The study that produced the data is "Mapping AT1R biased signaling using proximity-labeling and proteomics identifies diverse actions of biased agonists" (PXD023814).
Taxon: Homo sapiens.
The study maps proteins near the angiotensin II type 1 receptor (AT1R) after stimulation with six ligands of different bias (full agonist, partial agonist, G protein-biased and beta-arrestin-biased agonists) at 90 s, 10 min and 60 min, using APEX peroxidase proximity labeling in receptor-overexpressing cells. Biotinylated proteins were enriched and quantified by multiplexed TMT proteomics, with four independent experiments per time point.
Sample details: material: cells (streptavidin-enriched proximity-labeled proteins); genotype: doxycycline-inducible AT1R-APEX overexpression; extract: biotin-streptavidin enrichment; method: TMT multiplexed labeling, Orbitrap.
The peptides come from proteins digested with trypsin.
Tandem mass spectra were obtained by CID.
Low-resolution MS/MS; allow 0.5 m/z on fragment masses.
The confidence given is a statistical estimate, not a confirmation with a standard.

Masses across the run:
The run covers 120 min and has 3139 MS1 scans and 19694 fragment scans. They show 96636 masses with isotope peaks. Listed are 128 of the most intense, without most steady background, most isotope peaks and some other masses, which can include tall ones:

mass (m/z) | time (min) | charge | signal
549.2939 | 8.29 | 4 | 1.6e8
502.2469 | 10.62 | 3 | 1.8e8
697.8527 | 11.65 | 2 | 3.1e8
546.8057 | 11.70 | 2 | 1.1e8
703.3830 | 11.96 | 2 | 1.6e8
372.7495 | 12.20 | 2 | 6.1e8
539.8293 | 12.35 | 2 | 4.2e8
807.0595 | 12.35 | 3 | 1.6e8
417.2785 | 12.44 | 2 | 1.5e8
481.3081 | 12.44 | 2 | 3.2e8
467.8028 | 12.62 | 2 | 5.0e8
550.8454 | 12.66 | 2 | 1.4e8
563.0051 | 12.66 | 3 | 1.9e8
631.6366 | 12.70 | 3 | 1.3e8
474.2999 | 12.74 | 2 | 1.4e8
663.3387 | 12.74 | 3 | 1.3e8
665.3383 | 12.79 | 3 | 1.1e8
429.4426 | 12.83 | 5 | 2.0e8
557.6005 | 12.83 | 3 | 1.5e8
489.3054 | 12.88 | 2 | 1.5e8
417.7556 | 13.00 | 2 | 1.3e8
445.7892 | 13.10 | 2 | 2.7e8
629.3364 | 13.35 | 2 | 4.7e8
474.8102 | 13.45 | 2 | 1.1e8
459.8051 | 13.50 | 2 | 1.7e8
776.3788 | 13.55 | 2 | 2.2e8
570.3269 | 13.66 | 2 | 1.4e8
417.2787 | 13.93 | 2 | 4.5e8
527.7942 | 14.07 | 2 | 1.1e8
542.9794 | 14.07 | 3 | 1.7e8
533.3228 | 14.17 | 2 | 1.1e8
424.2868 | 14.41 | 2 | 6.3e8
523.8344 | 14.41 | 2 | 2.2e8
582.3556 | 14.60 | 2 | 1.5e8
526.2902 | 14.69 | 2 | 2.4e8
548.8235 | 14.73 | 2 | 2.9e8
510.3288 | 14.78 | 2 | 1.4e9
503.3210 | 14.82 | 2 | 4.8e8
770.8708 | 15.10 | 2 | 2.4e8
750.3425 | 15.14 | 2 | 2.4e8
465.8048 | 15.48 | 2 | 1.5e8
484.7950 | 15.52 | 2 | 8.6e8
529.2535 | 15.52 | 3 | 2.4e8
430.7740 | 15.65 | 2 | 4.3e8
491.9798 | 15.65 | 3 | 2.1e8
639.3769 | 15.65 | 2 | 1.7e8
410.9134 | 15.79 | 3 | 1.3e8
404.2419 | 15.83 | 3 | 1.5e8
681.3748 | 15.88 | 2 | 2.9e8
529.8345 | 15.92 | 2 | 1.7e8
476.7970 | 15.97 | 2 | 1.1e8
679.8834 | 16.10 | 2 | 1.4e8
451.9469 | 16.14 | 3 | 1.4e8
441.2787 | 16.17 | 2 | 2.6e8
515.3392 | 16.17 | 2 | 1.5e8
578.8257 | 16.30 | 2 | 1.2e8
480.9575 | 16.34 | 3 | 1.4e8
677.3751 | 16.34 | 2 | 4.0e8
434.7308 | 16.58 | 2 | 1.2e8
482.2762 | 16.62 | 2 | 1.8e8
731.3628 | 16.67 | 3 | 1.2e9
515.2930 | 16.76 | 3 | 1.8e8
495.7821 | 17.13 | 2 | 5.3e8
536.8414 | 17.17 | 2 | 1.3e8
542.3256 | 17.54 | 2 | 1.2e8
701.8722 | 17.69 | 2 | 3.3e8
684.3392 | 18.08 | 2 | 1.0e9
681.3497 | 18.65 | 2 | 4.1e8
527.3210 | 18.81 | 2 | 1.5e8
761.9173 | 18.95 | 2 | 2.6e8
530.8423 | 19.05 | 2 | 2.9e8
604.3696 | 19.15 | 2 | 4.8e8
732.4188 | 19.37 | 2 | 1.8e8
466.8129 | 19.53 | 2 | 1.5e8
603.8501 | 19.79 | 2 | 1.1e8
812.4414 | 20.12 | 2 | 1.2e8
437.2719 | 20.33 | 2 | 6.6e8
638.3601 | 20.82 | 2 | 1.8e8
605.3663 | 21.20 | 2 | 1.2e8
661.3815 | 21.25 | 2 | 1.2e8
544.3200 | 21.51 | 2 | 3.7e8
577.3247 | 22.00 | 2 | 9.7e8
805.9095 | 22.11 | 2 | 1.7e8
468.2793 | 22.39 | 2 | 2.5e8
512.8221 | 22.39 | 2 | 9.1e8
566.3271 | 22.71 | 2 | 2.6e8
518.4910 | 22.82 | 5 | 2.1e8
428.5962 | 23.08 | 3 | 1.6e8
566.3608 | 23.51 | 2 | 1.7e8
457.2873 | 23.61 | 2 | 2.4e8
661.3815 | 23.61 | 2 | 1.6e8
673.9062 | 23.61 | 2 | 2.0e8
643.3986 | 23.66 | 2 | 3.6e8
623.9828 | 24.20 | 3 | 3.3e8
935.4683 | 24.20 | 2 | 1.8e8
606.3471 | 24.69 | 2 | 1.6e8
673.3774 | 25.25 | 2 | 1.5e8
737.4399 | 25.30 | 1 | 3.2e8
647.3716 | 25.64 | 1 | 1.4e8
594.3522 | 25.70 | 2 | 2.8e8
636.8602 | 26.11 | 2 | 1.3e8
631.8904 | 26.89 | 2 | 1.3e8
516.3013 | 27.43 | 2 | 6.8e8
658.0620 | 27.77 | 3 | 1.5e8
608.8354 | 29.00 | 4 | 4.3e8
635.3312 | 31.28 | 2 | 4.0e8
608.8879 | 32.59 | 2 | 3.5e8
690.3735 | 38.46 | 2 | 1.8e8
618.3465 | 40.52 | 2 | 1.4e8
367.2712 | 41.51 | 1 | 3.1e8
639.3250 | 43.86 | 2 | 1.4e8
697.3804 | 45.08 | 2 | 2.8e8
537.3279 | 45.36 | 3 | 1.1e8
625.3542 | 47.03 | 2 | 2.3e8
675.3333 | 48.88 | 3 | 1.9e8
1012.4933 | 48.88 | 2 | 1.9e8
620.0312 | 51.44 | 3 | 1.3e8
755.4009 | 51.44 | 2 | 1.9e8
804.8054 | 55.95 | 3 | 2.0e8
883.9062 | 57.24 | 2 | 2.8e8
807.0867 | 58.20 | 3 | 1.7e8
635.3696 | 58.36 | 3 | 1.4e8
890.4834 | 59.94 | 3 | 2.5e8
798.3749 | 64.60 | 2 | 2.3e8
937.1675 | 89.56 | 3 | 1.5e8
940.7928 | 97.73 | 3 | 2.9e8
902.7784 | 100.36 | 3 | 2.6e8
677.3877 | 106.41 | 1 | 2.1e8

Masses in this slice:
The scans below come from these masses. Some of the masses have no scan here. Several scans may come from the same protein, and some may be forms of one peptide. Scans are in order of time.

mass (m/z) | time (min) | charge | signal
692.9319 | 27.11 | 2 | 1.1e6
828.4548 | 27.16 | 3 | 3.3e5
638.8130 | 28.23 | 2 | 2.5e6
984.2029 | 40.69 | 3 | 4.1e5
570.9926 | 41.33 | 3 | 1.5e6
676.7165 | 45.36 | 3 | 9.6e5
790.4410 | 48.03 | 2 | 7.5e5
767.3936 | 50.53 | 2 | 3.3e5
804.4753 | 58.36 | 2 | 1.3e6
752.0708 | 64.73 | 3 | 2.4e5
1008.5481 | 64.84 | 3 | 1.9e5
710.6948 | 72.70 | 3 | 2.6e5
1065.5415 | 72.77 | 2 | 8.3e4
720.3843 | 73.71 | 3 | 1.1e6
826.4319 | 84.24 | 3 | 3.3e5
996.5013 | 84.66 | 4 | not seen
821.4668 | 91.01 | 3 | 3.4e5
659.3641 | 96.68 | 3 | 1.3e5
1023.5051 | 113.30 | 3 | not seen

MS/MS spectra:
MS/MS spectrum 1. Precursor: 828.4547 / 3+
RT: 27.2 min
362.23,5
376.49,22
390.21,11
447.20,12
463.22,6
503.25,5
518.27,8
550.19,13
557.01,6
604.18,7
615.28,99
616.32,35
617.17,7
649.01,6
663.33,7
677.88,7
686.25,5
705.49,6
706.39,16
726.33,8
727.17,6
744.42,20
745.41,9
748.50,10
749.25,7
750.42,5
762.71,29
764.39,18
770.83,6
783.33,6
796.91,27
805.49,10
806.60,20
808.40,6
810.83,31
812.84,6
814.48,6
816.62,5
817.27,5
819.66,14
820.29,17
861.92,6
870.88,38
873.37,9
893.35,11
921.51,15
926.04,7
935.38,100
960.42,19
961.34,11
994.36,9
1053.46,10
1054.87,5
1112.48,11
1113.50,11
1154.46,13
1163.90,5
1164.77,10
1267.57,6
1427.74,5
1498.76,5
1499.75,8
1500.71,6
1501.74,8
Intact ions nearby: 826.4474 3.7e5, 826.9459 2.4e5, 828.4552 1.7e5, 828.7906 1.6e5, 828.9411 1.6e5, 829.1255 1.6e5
Peptide call: (+229.16)-LRPSSTGPSPSGGLSEEPAAK(+229.16), 0.99
Source protein: Uncharacterized protein KIAA1671 (KIAA1671, Q9BY89)
Fragment assignments: y_2+ 447.20, y_3+ 518.27, y_4+ 615.28, y_4+ isotope 616.32, b_11++ 649.01, y_12++ 686.25, y_5-H2O+ 726.33, y_5+ 744.42, y_5+ isotope 745.41, b_14++ 762.71, b_15-H2O++ 796.91, b_16++ 870.88, y_6+ 873.37, b_17-H2O++ 926.04, b_17++ 935.38, y_7+ 960.42, y_7+ isotope 961.34, b_9+ or y_9-H2O+ 1112.48, y_9-NH3+ 1113.50

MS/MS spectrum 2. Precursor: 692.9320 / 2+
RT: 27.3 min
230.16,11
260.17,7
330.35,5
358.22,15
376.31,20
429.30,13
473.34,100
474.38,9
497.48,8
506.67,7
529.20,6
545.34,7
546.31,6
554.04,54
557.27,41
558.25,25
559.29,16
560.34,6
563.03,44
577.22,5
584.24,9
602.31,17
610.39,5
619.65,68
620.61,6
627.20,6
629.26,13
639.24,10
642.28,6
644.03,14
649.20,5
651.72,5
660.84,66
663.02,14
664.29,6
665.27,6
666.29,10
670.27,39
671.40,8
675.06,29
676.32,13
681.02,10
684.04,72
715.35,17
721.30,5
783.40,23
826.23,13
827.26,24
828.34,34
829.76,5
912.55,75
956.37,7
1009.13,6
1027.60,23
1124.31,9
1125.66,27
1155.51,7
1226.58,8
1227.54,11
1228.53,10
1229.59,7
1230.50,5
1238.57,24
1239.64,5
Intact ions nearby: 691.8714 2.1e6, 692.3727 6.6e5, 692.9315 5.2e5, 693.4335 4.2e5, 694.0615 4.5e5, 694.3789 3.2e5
Peptide call: (+229.16)-QAQILEPK(+229.16), 0.99
Source protein: Biotin--protein ligase (HLCS, P50747)
Fragment assignments: a_1+ 330.35, y_1+ 376.31, b_2+ 429.30, y_2+ 473.34, y_2+ isotope 474.38, a_3+ 529.20, b_3+ 557.27, y_3-H2O+ 584.24, y_3+ 602.31, a_4+ 642.28, b_4+ 670.27, b_4+ isotope 671.40, prec-H2O++ 684.04, y_4+ 715.35, b_5+ 783.40, y_5+ 828.34, b_6+ 912.55, y_6+ 956.37, y_7+ 1027.60

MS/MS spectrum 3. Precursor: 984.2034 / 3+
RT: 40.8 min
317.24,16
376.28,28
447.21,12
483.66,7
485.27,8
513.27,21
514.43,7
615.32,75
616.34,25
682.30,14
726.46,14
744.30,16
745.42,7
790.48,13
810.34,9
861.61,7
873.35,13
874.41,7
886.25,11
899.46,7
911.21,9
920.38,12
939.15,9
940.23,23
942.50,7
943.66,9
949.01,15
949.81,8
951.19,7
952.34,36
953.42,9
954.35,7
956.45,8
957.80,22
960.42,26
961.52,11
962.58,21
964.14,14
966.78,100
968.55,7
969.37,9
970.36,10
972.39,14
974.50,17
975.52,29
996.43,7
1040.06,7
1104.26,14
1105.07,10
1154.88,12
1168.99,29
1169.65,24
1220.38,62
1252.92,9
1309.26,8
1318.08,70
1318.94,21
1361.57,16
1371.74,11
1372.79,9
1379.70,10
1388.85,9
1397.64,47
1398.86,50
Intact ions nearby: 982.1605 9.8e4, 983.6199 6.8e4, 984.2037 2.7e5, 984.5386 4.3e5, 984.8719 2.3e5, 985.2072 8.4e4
Compared with scan 1, this peptide measures about 467.25 Da heavier. Recurring here: scan 1's y_2+, y_4+, y_5+, y_6+ and y_7+. Shifted by that mass, divided by the ion's charge: that scan's b_14++ to 996.43 (b_19++ here), b_16++ to 1104.26 (b_21++ here), b_17++ to 1168.99 (b_22++ here).
Peptide call: (+229.16)-SPVPSLRPSSTGPSPSGGLSEEPAAK(+229.16), 0.99
Source protein: Uncharacterized protein KIAA1671 (KIAA1671, Q9BY89)
Fragment assignments: b_1+ 317.24, y_1+ 376.28, y_2+ 447.21, b_7++ 483.66, a_3+ 485.27, b_3+ 513.27, b_3+ isotope 514.43, y_4+ 615.32, y_4+ isotope 616.34, y_5-H2O+ 726.46, y_5+ 744.30, y_5+ isotope 745.42, b_14++ 790.48, b_6+ 810.34, y_6+ 873.35, y_6+ isotope 874.41, b_17++ 911.21, y_7-H2O+ 942.50, y_7+ 960.42, y_7+ isotope 961.52, b_7+ 966.78, b_19++ 996.43, b_20++ 1040.06, b_21++ 1104.26, b_22++ 1168.99, y_10-H2O+ 1169.65, b_24++ 1252.92, y_25++ 1318.08, y_12+ 1371.74, y_12+ isotope 1372.79

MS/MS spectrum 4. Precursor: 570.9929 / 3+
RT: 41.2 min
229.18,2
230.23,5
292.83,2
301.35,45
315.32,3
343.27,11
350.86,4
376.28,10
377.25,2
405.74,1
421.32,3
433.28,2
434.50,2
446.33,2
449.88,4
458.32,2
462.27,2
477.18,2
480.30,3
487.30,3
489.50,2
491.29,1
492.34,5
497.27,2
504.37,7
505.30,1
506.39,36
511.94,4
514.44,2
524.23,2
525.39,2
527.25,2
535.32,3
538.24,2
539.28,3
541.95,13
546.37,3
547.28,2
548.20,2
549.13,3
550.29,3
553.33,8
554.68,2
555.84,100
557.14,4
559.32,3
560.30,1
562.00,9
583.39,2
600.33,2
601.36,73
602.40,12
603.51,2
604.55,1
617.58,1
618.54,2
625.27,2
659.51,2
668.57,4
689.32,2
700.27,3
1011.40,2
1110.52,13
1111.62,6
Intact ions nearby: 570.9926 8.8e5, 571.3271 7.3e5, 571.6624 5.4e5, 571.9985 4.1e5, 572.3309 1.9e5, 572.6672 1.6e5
Peptide call: (+229.16)-LHMDN(+0.98)GLVPQK(+229.16), 0.90
Source protein: Biotin--protein ligase (HLCS, P50747)
Fragment assignments: y_3++ 301.35, a_1+ 315.32, b_1+ 343.27, y_4++ 350.86, y_1+ 376.28, y_1+ isotope 377.25, b_5++ 421.32, b_6++ 449.88, b_2-H2O+ 462.27, b_2+ 480.30, y_2-NH3+ 487.30, y_2+ 504.37, y_2+ isotope 505.30, b_7++ 506.39, y_8-H2O++ 541.95, b_8++ 555.84, y_3+ 601.36, y_3+ isotope 602.40, b_10++ 668.57, b_7+ 1011.40, b_8+ 1110.52, b_8+ isotope 1111.62

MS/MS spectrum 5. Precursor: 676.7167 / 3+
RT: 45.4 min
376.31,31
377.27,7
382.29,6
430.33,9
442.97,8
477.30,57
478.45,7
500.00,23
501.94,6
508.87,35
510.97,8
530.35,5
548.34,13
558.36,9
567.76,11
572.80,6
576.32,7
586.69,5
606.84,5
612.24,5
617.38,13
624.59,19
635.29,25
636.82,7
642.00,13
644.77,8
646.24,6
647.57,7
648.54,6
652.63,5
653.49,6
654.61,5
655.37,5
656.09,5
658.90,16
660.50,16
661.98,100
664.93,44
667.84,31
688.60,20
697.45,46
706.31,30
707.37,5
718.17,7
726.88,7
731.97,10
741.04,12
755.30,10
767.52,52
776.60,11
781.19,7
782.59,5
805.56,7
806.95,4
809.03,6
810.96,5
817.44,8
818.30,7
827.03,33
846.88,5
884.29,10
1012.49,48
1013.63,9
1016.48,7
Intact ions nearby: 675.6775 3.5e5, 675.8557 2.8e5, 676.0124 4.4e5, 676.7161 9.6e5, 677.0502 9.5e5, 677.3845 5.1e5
Peptide call: (+229.16)-SIPDIEQPNVASATK(+229.16), 0.99
Source protein: Arrestin domain-containing protein 1 (ARRDC1, Q8N5I2)
Fragment assignments: y_1+ 376.31, y_1+ isotope 377.27, b_2+ 430.33, y_2+ 477.30, y_2+ isotope 478.45, y_8++ 508.87, y_3-H2O+ 530.35, y_3+ 548.34, y_9++ 572.80, y_4-H2O+ 617.38, y_4+ 635.29, b_10++ 661.98, b_11++ 697.45, y_5+ 706.31, y_5+ isotope 707.37, b_12-H2O++ 731.97, b_12++ 741.04, b_5+ 755.30, b_13-H2O++ 767.52, b_13++ 776.60, y_6+ 805.56, b_14++ 827.03, b_6+ 884.29, b_7+ 1012.49, b_7+ isotope 1013.63, y_8+ 1016.48

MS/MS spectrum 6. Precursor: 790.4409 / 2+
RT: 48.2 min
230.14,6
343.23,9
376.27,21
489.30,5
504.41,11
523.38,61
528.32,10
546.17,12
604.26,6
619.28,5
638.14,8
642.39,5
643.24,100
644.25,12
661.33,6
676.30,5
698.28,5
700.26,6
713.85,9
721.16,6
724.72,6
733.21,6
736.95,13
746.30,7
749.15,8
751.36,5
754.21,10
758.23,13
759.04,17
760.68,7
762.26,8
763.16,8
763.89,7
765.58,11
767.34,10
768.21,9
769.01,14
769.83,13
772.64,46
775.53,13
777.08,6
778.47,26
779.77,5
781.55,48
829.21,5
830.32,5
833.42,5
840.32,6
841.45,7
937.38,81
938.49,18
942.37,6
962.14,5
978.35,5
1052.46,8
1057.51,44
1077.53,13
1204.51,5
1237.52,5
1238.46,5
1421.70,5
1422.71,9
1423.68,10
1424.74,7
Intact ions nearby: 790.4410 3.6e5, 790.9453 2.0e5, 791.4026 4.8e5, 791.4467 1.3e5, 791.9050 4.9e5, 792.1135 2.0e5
Peptide call: (+229.16)-LGQN(+0.98)GIEDFK(+229.16), 0.98
Source protein: Serine/threonine-protein kinase MRCK alpha (CDC42BPA, Q5VT25) (or a close relative)
Fragment assignments: b_1+ 343.23, y_1+ 376.27, y_2+ 523.38, b_3+ 528.32, y_9++ 619.28, b_4+ 643.24, b_4+ isotope 644.25, b_5+ 700.26, y_4+ 767.34, prec-H2O++ 781.55, y_6+ 937.38, y_6+ isotope 938.49, b_7+ 942.37, y_7+ 1052.46, b_8+ 1057.51, b_9+ 1204.51, y_9+ 1237.52

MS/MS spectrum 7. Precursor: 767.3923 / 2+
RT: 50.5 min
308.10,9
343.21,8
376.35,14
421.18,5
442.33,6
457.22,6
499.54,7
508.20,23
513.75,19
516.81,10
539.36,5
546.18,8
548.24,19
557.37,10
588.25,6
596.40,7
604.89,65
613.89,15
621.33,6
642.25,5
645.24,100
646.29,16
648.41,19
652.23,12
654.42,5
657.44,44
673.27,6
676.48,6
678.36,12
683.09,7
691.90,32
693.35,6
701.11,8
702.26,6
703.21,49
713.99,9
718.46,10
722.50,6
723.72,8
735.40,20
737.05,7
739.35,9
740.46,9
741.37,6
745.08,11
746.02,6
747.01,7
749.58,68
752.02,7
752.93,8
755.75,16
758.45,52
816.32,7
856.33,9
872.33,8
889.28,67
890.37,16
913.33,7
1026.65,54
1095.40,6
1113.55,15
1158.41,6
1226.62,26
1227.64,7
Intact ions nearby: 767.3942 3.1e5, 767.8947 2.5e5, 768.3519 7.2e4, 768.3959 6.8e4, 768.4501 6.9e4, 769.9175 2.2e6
Peptide call: (+229.16)-GVC(+57.02)VPNGLSLSSD, 0.99
Source protein: Sulfate transporter (SLC26A2, P50443)
Fragment assignments: y_3+ 308.10, y_4+ 421.18, y_5+ 508.20, b_3+ 546.18, y_6+ 621.33, b_4+ 645.24, b_4+ isotope 646.29, y_7+ 678.36, prec-H2O++ 758.45, b_6+ 856.33, y_9-NH3+ 872.33, y_9+ 889.28, y_9+ isotope 890.37, b_7+ 913.33, b_8+ 1026.65, b_9-H2O+ 1095.40, b_9+ 1113.55, b_10+ 1226.62, b_10+ isotope 1227.64

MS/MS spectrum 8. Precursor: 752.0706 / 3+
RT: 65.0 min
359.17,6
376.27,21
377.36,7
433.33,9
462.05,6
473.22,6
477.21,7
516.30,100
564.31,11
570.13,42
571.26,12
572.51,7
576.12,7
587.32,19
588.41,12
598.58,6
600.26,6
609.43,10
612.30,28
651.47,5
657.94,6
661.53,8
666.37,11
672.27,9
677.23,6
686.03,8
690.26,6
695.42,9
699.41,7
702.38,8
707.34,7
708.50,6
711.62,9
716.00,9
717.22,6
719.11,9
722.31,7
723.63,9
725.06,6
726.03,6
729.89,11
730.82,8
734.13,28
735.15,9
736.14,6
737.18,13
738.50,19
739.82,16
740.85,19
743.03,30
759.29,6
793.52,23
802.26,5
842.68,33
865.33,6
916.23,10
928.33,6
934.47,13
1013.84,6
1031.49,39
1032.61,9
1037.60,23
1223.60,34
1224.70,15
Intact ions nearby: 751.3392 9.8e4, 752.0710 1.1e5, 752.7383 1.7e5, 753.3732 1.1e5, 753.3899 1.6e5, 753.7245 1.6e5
Peptide call: (+229.16)-EPPLGAAGDWPPC(+57.02)LSTK(+229.16), 0.99
Source protein: Microtubule-associated protein 1A (MAP1A, P78559)
Fragment assignments: b_1+ 359.17, y_1+ 376.27, y_1+ isotope 377.36, b_7++ 433.33, y_2+ 477.21, y_7++ 516.30, y_3+ 564.31, y_8-H2O++ 600.26, y_8++ 609.43, b_10++ 612.30, y_9-H2O++ 657.94, b_4+ 666.37, y_10++ or a_5+ 695.42, b_7+ 865.33, y_6+ 934.47, y_7+ 1031.49, y_7+ isotope 1032.61, b_9+ 1037.60, b_10+ 1223.60, b_10+ isotope 1224.70

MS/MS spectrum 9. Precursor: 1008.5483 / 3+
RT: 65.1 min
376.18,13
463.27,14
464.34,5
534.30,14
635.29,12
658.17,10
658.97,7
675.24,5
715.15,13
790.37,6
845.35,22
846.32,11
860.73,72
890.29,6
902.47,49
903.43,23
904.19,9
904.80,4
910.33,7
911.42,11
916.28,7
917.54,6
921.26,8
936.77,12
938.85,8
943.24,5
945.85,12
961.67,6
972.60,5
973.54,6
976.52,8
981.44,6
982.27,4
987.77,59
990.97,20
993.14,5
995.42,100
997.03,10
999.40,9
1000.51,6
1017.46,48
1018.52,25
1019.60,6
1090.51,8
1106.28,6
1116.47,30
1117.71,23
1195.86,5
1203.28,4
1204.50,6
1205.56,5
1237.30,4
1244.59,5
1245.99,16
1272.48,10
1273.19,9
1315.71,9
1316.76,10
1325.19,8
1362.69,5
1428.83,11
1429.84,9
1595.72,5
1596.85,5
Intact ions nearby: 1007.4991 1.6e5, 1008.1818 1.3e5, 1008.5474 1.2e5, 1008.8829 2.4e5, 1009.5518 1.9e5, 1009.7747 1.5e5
Peptide call: (+229.16)-LQESTQTVQALQYSTVDGPLTASK(+229.16), 0.99
Source protein: Serine/threonine-protein kinase MRCK alpha (CDC42BPA, Q5VT25)
Fragment assignments: y_1+ 376.18, y_2+ 463.27, y_2+ isotope 464.34, y_3+ 534.30, y_4+ 635.29, y_6+ 845.35, y_6+ isotope 846.32, b_13++ 860.73, y_15++ 890.29, y_7+ 902.47, y_7+ isotope 903.43, b_6+ 916.28, b_7-H2O+ or y_8-H2O+ 999.40, y_8+ or b_7+ 1017.46, b_18++ 1090.51, y_9+ or b_8+ 1116.47, b_9+ 1244.59, b_21++ 1245.99, b_10+ or b_23-H2O++ 1315.71, b_11+ 1428.83, b_11+ isotope 1429.84, y_13+ 1595.72, y_13+ isotope 1596.85

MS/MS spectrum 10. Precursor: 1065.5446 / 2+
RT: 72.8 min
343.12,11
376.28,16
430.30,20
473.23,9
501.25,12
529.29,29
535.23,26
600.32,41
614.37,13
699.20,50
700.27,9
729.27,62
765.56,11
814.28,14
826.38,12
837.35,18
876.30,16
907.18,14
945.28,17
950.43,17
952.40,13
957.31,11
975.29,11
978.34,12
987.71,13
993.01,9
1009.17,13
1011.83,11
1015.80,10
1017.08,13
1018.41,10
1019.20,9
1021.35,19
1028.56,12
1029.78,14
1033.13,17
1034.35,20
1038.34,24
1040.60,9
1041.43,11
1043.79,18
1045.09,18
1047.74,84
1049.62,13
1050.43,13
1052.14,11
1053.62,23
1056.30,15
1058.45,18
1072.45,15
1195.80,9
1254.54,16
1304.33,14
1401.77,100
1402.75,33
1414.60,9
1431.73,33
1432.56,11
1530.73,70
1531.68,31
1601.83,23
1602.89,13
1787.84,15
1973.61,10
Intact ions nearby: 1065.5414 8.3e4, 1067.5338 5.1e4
Peptide call: (+229.16)-LSVAPEMDIMDYC(+57.02)K(+229.16), 0.90
Source protein: Ubiquitin thioesterase otulin (OTULIN, Q96BN8)
Fragment assignments: b_1+ 343.12, y_1+ 376.28, b_2+ 430.30, a_3+ 501.25, b_3+ 529.29, b_4+ 600.32, y_3+ 699.20, y_3+ isotope 700.27, y_4+ 814.28, b_6+ 826.38, y_5+ 945.28, b_7+ 957.31, y_6-NH3+ 1041.43, prec-H2O++ 1056.30, y_6+ 1058.45, b_8+ 1072.45, y_8+ 1304.33, b_11+ 1431.73, b_11+ isotope 1432.56, y_10+ 1530.73, y_10+ isotope 1531.68, y_11+ 1601.83, y_11+ isotope 1602.89, y_13+ 1787.84

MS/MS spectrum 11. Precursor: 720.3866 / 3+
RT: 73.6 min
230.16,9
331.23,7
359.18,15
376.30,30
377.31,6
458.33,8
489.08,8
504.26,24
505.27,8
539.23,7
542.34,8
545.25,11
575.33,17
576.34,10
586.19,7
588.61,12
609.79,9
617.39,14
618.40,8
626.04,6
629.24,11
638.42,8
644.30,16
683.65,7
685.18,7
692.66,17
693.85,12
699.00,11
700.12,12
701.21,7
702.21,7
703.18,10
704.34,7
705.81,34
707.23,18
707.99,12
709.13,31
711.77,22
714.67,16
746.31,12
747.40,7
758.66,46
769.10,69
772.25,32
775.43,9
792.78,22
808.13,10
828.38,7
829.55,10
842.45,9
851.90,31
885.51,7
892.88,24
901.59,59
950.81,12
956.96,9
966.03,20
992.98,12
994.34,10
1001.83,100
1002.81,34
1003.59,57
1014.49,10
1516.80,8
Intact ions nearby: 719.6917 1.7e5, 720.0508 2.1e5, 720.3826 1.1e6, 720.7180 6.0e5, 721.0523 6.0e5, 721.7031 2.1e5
Peptide call: (+229.16)-EVSVPTFSWEEIQK(+229.16) with a sodium ion in place of a proton (+21.982 Da); the site is not settled, 0.90
Source protein: Acyl-CoA 6-desaturase (FADS2, O95864)
Fragment assignments: a_1+ 331.23, b_1+ 359.18, y_1+ 376.30, y_1+ isotope 377.31, b_2+ 458.33, y_2+ 504.26, y_2+ isotope 505.27, b_8++ 539.23, y_6++ 542.34, b_3+ 545.25, y_7++ 586.19, y_3+ 617.39, b_4+ 644.30, b_10++ 707.23, prec-H2O+++ 714.67, y_4+ 746.31, y_4+ isotope 747.40, y_10++ 758.66, b_11++ 772.25, y_11++ 808.13, b_12++ 828.38, b_6+ 842.45, y_12++ 851.90

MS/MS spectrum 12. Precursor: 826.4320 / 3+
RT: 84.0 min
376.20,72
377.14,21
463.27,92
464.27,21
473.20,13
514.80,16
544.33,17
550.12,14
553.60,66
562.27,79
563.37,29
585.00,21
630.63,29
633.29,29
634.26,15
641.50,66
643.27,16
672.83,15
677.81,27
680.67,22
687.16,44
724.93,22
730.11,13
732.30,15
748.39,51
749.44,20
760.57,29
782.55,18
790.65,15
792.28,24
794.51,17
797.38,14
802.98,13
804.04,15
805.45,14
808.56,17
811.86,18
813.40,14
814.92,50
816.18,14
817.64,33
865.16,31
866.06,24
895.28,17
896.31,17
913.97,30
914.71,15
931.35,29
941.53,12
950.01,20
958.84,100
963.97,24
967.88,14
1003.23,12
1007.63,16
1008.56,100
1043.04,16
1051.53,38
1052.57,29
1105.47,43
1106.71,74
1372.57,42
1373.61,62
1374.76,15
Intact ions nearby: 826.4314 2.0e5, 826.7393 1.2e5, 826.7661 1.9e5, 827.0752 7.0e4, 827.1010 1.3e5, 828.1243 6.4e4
Peptide call: (+229.16)-QEEAEDPAC(+57.02)IPIFWVSK(+229.16), 0.99
Source protein: Serine/threonine-protein kinase PLK1 (PLK1, P53350)
Fragment assignments: y_1+ 376.20, y_1+ isotope 377.14, y_2+ 463.27, y_2+ isotope 464.27, y_3-H2O+ 544.33, b_8++ 550.12, y_3+ 562.27, y_3+ isotope 563.37, b_10-H2O++ 677.81, b_10++ or b_4+ 687.16, y_4+ 748.39, y_4+ isotope 749.44, b_12++ 792.28, b_13++ 865.16, b_6+ 931.35, b_14++ 958.84, y_6+ 1008.56, b_16++ 1051.53, y_7+ 1105.47, b_10+ 1372.57

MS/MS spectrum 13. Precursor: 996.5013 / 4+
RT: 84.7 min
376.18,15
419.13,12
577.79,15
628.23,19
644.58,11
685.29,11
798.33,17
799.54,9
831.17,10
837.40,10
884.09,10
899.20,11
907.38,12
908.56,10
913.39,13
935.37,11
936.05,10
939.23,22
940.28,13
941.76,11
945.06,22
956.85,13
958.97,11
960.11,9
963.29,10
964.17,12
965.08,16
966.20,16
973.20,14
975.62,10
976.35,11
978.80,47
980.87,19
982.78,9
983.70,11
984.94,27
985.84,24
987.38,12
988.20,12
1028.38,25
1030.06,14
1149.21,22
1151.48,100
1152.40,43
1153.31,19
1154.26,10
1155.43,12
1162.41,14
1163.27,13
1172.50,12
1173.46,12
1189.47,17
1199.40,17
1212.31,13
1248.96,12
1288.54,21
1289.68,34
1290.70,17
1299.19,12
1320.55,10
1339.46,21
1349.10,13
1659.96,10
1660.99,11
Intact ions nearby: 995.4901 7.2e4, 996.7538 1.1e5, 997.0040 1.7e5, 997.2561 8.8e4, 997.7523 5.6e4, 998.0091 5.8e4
Peptide call: (+229.16)-VSIVGLDDSGFLQVHQEGGEVVTVHPDGNSFDMLR, 0.99
Source protein: Biotin--protein ligase (HLCS, P50747)
Fragment assignments: y_3+ 419.13, b_4+ 628.23, y_11++ 644.58, b_5+ 685.29, b_6+ 798.33, b_7+ 913.39, y_8+ 939.23, y_8+ isotope 940.28, b_8+ 1028.38, y_19++ 1030.06, b_20++ 1149.21, y_10+ 1151.48, y_10+ isotope 1152.40, y_21++ 1162.41, b_10+ 1172.50, y_11+ 1288.54, b_23-H2O++ 1289.68

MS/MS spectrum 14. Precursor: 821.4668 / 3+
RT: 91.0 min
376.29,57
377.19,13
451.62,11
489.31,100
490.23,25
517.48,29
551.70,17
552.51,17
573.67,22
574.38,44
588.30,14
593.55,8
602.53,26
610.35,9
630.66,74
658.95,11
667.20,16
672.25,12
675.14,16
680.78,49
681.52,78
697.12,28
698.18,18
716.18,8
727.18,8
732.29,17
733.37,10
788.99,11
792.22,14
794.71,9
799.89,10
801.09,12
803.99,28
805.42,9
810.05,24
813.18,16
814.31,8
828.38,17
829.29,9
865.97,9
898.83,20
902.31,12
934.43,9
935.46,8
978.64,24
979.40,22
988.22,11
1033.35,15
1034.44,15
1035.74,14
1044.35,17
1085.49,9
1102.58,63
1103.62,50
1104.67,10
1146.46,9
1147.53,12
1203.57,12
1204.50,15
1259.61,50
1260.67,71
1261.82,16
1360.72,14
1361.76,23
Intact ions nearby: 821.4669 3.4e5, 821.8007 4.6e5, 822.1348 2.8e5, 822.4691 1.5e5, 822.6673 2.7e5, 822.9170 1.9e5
Peptide call: (+229.16)-ESLETLMLITPADSGSVLK(+229.16), 0.99
Source protein: Band 4.1-like protein 5 (EPB41L5, Q9HCM4)
Fragment assignments: y_1+ 376.29, y_1+ isotope 377.19, y_2+ 489.31, y_2+ isotope 490.23, y_9++ 551.70, y_3+ 588.30, y_10-H2O++ 593.55, y_10++ 602.53, b_9++ 630.66, y_11++ 658.95, b_10++ 680.78, y_5+ 732.29, y_5+ isotope 733.37, b_14++ 865.97, b_6+ 902.31, y_7+ 934.43, b_17-H2O++ 978.64, b_7+ 1033.35, y_9+ 1102.58, y_9+ isotope 1103.62, b_8+ 1146.46, y_10+ 1203.57, b_9+ 1259.61, b_10+ 1360.72

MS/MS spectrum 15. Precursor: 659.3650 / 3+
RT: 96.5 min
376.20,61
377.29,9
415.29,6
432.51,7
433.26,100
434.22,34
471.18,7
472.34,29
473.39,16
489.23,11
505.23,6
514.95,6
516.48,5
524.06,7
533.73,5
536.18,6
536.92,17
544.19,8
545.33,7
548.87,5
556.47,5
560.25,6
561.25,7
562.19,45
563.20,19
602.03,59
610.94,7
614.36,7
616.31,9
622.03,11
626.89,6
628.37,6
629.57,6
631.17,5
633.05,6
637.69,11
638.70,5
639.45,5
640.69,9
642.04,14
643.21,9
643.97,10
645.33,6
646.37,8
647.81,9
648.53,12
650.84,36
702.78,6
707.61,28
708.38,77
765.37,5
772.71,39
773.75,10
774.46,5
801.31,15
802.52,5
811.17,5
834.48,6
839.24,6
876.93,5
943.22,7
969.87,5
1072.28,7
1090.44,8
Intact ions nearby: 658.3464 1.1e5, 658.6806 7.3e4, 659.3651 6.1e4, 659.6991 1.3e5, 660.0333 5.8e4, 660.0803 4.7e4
Peptide call: (+229.16)-GDLEEAVQMLVEGK(+229.16), 0.99
Source protein: CUE domain-containing protein 2 (CUEDC2, Q9H467)
Fragment assignments: y_1+ 376.20, y_1+ isotope 377.29, y_2+ 433.26, y_2+ isotope 434.22, b_7++ 472.34, b_8++ 536.18, y_3+ 562.19, y_3+ isotope 563.20, b_9++ 602.03, a_4+ 616.31, b_12++ 772.71, y_5+ 774.46, b_13++ 801.31

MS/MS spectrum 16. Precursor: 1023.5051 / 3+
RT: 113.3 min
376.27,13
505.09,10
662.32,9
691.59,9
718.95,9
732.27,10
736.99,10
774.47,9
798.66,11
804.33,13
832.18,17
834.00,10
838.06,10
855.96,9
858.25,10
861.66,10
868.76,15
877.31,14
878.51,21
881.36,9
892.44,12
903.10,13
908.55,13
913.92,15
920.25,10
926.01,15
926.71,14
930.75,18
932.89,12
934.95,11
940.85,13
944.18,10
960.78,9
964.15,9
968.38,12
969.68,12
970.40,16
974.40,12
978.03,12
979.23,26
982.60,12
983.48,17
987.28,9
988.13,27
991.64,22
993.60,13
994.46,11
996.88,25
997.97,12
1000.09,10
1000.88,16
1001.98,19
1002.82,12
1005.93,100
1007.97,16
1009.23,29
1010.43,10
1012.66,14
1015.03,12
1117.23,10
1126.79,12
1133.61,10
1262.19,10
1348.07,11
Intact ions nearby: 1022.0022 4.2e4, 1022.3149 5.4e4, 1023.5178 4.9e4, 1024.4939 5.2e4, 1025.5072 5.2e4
Peptide call: not identified

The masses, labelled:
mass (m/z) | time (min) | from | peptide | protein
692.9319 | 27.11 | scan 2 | (+229.16)-QAQILEPK(+229.16) | HLCS
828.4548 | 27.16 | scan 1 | (+229.16)-LRPSSTGPSPSGGLSEEPAAK(+229.16) | KIAA1671
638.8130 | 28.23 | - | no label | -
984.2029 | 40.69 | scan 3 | (+229.16)-SPVPSLRPSSTGPSPSGGLSEEPAAK(+229.16) | KIAA1671
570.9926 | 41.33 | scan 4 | (+229.16)-LHMDN(+0.98)GLVPQK(+229.16) | HLCS
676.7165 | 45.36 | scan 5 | (+229.16)-SIPDIEQPNVASATK(+229.16) | ARRDC1
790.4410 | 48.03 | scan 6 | (+229.16)-LGQN(+0.98)GIEDFK(+229.16) | CDC42BPA (or a close relative)
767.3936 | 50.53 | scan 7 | (+229.16)-GVC(+57.02)VPNGLSLSSD | SLC26A2
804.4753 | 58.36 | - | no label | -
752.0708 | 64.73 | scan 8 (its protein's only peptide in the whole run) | (+229.16)-EPPLGAAGDWPPC(+57.02)LSTK(+229.16) | MAP1A (rests on one peptide)
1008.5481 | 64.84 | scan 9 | (+229.16)-LQESTQTVQALQYSTVDGPLTASK(+229.16) | CDC42BPA
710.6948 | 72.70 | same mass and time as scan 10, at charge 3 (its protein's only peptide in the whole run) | (+229.16)-LSVAPEMDIMDYC(+57.02)K(+229.16) | OTULIN (rests on one peptide)
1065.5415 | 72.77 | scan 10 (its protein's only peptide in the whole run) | (+229.16)-LSVAPEMDIMDYC(+57.02)K(+229.16) | OTULIN (rests on one peptide)
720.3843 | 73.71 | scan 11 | (+229.16)-EVSVPTFSWEEIQK(+229.16) with a sodium ion in place of a proton (+21.982 Da); the site is not settled | FADS2
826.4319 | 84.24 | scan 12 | (+229.16)-QEEAEDPAC(+57.02)IPIFWVSK(+229.16) | PLK1
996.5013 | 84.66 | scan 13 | (+229.16)-VSIVGLDDSGFLQVHQEGGEVVTVHPDGNSFDMLR | HLCS
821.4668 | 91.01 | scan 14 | (+229.16)-ESLETLMLITPADSGSVLK(+229.16) | EPB41L5
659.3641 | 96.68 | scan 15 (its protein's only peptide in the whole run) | (+229.16)-GDLEEAVQMLVEGK(+229.16) | CUEDC2 (rests on one peptide)
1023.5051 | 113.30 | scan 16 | no label | -

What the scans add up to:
- Scans 1 and 3: 2 peptides of Uncharacterized protein KIAA1671 (KIAA1671, Q9BY89). These scans cover residues 79-104 of its 1806 residues.
- Scans 2, 4 and 13: 3 peptides of Biotin--protein ligase (HLCS, P50747). These scans cover residues 5-15, 37-44 and 684-718 of its 726 residues.
- Scans 6 and 9: 2 peptides of Serine/threonine-protein kinase MRCK alpha (CDC42BPA, Q5VT25). These scans cover residues 329-338 and 462-485 of its 1732 residues. 1 of the peptides could also come from a close relative.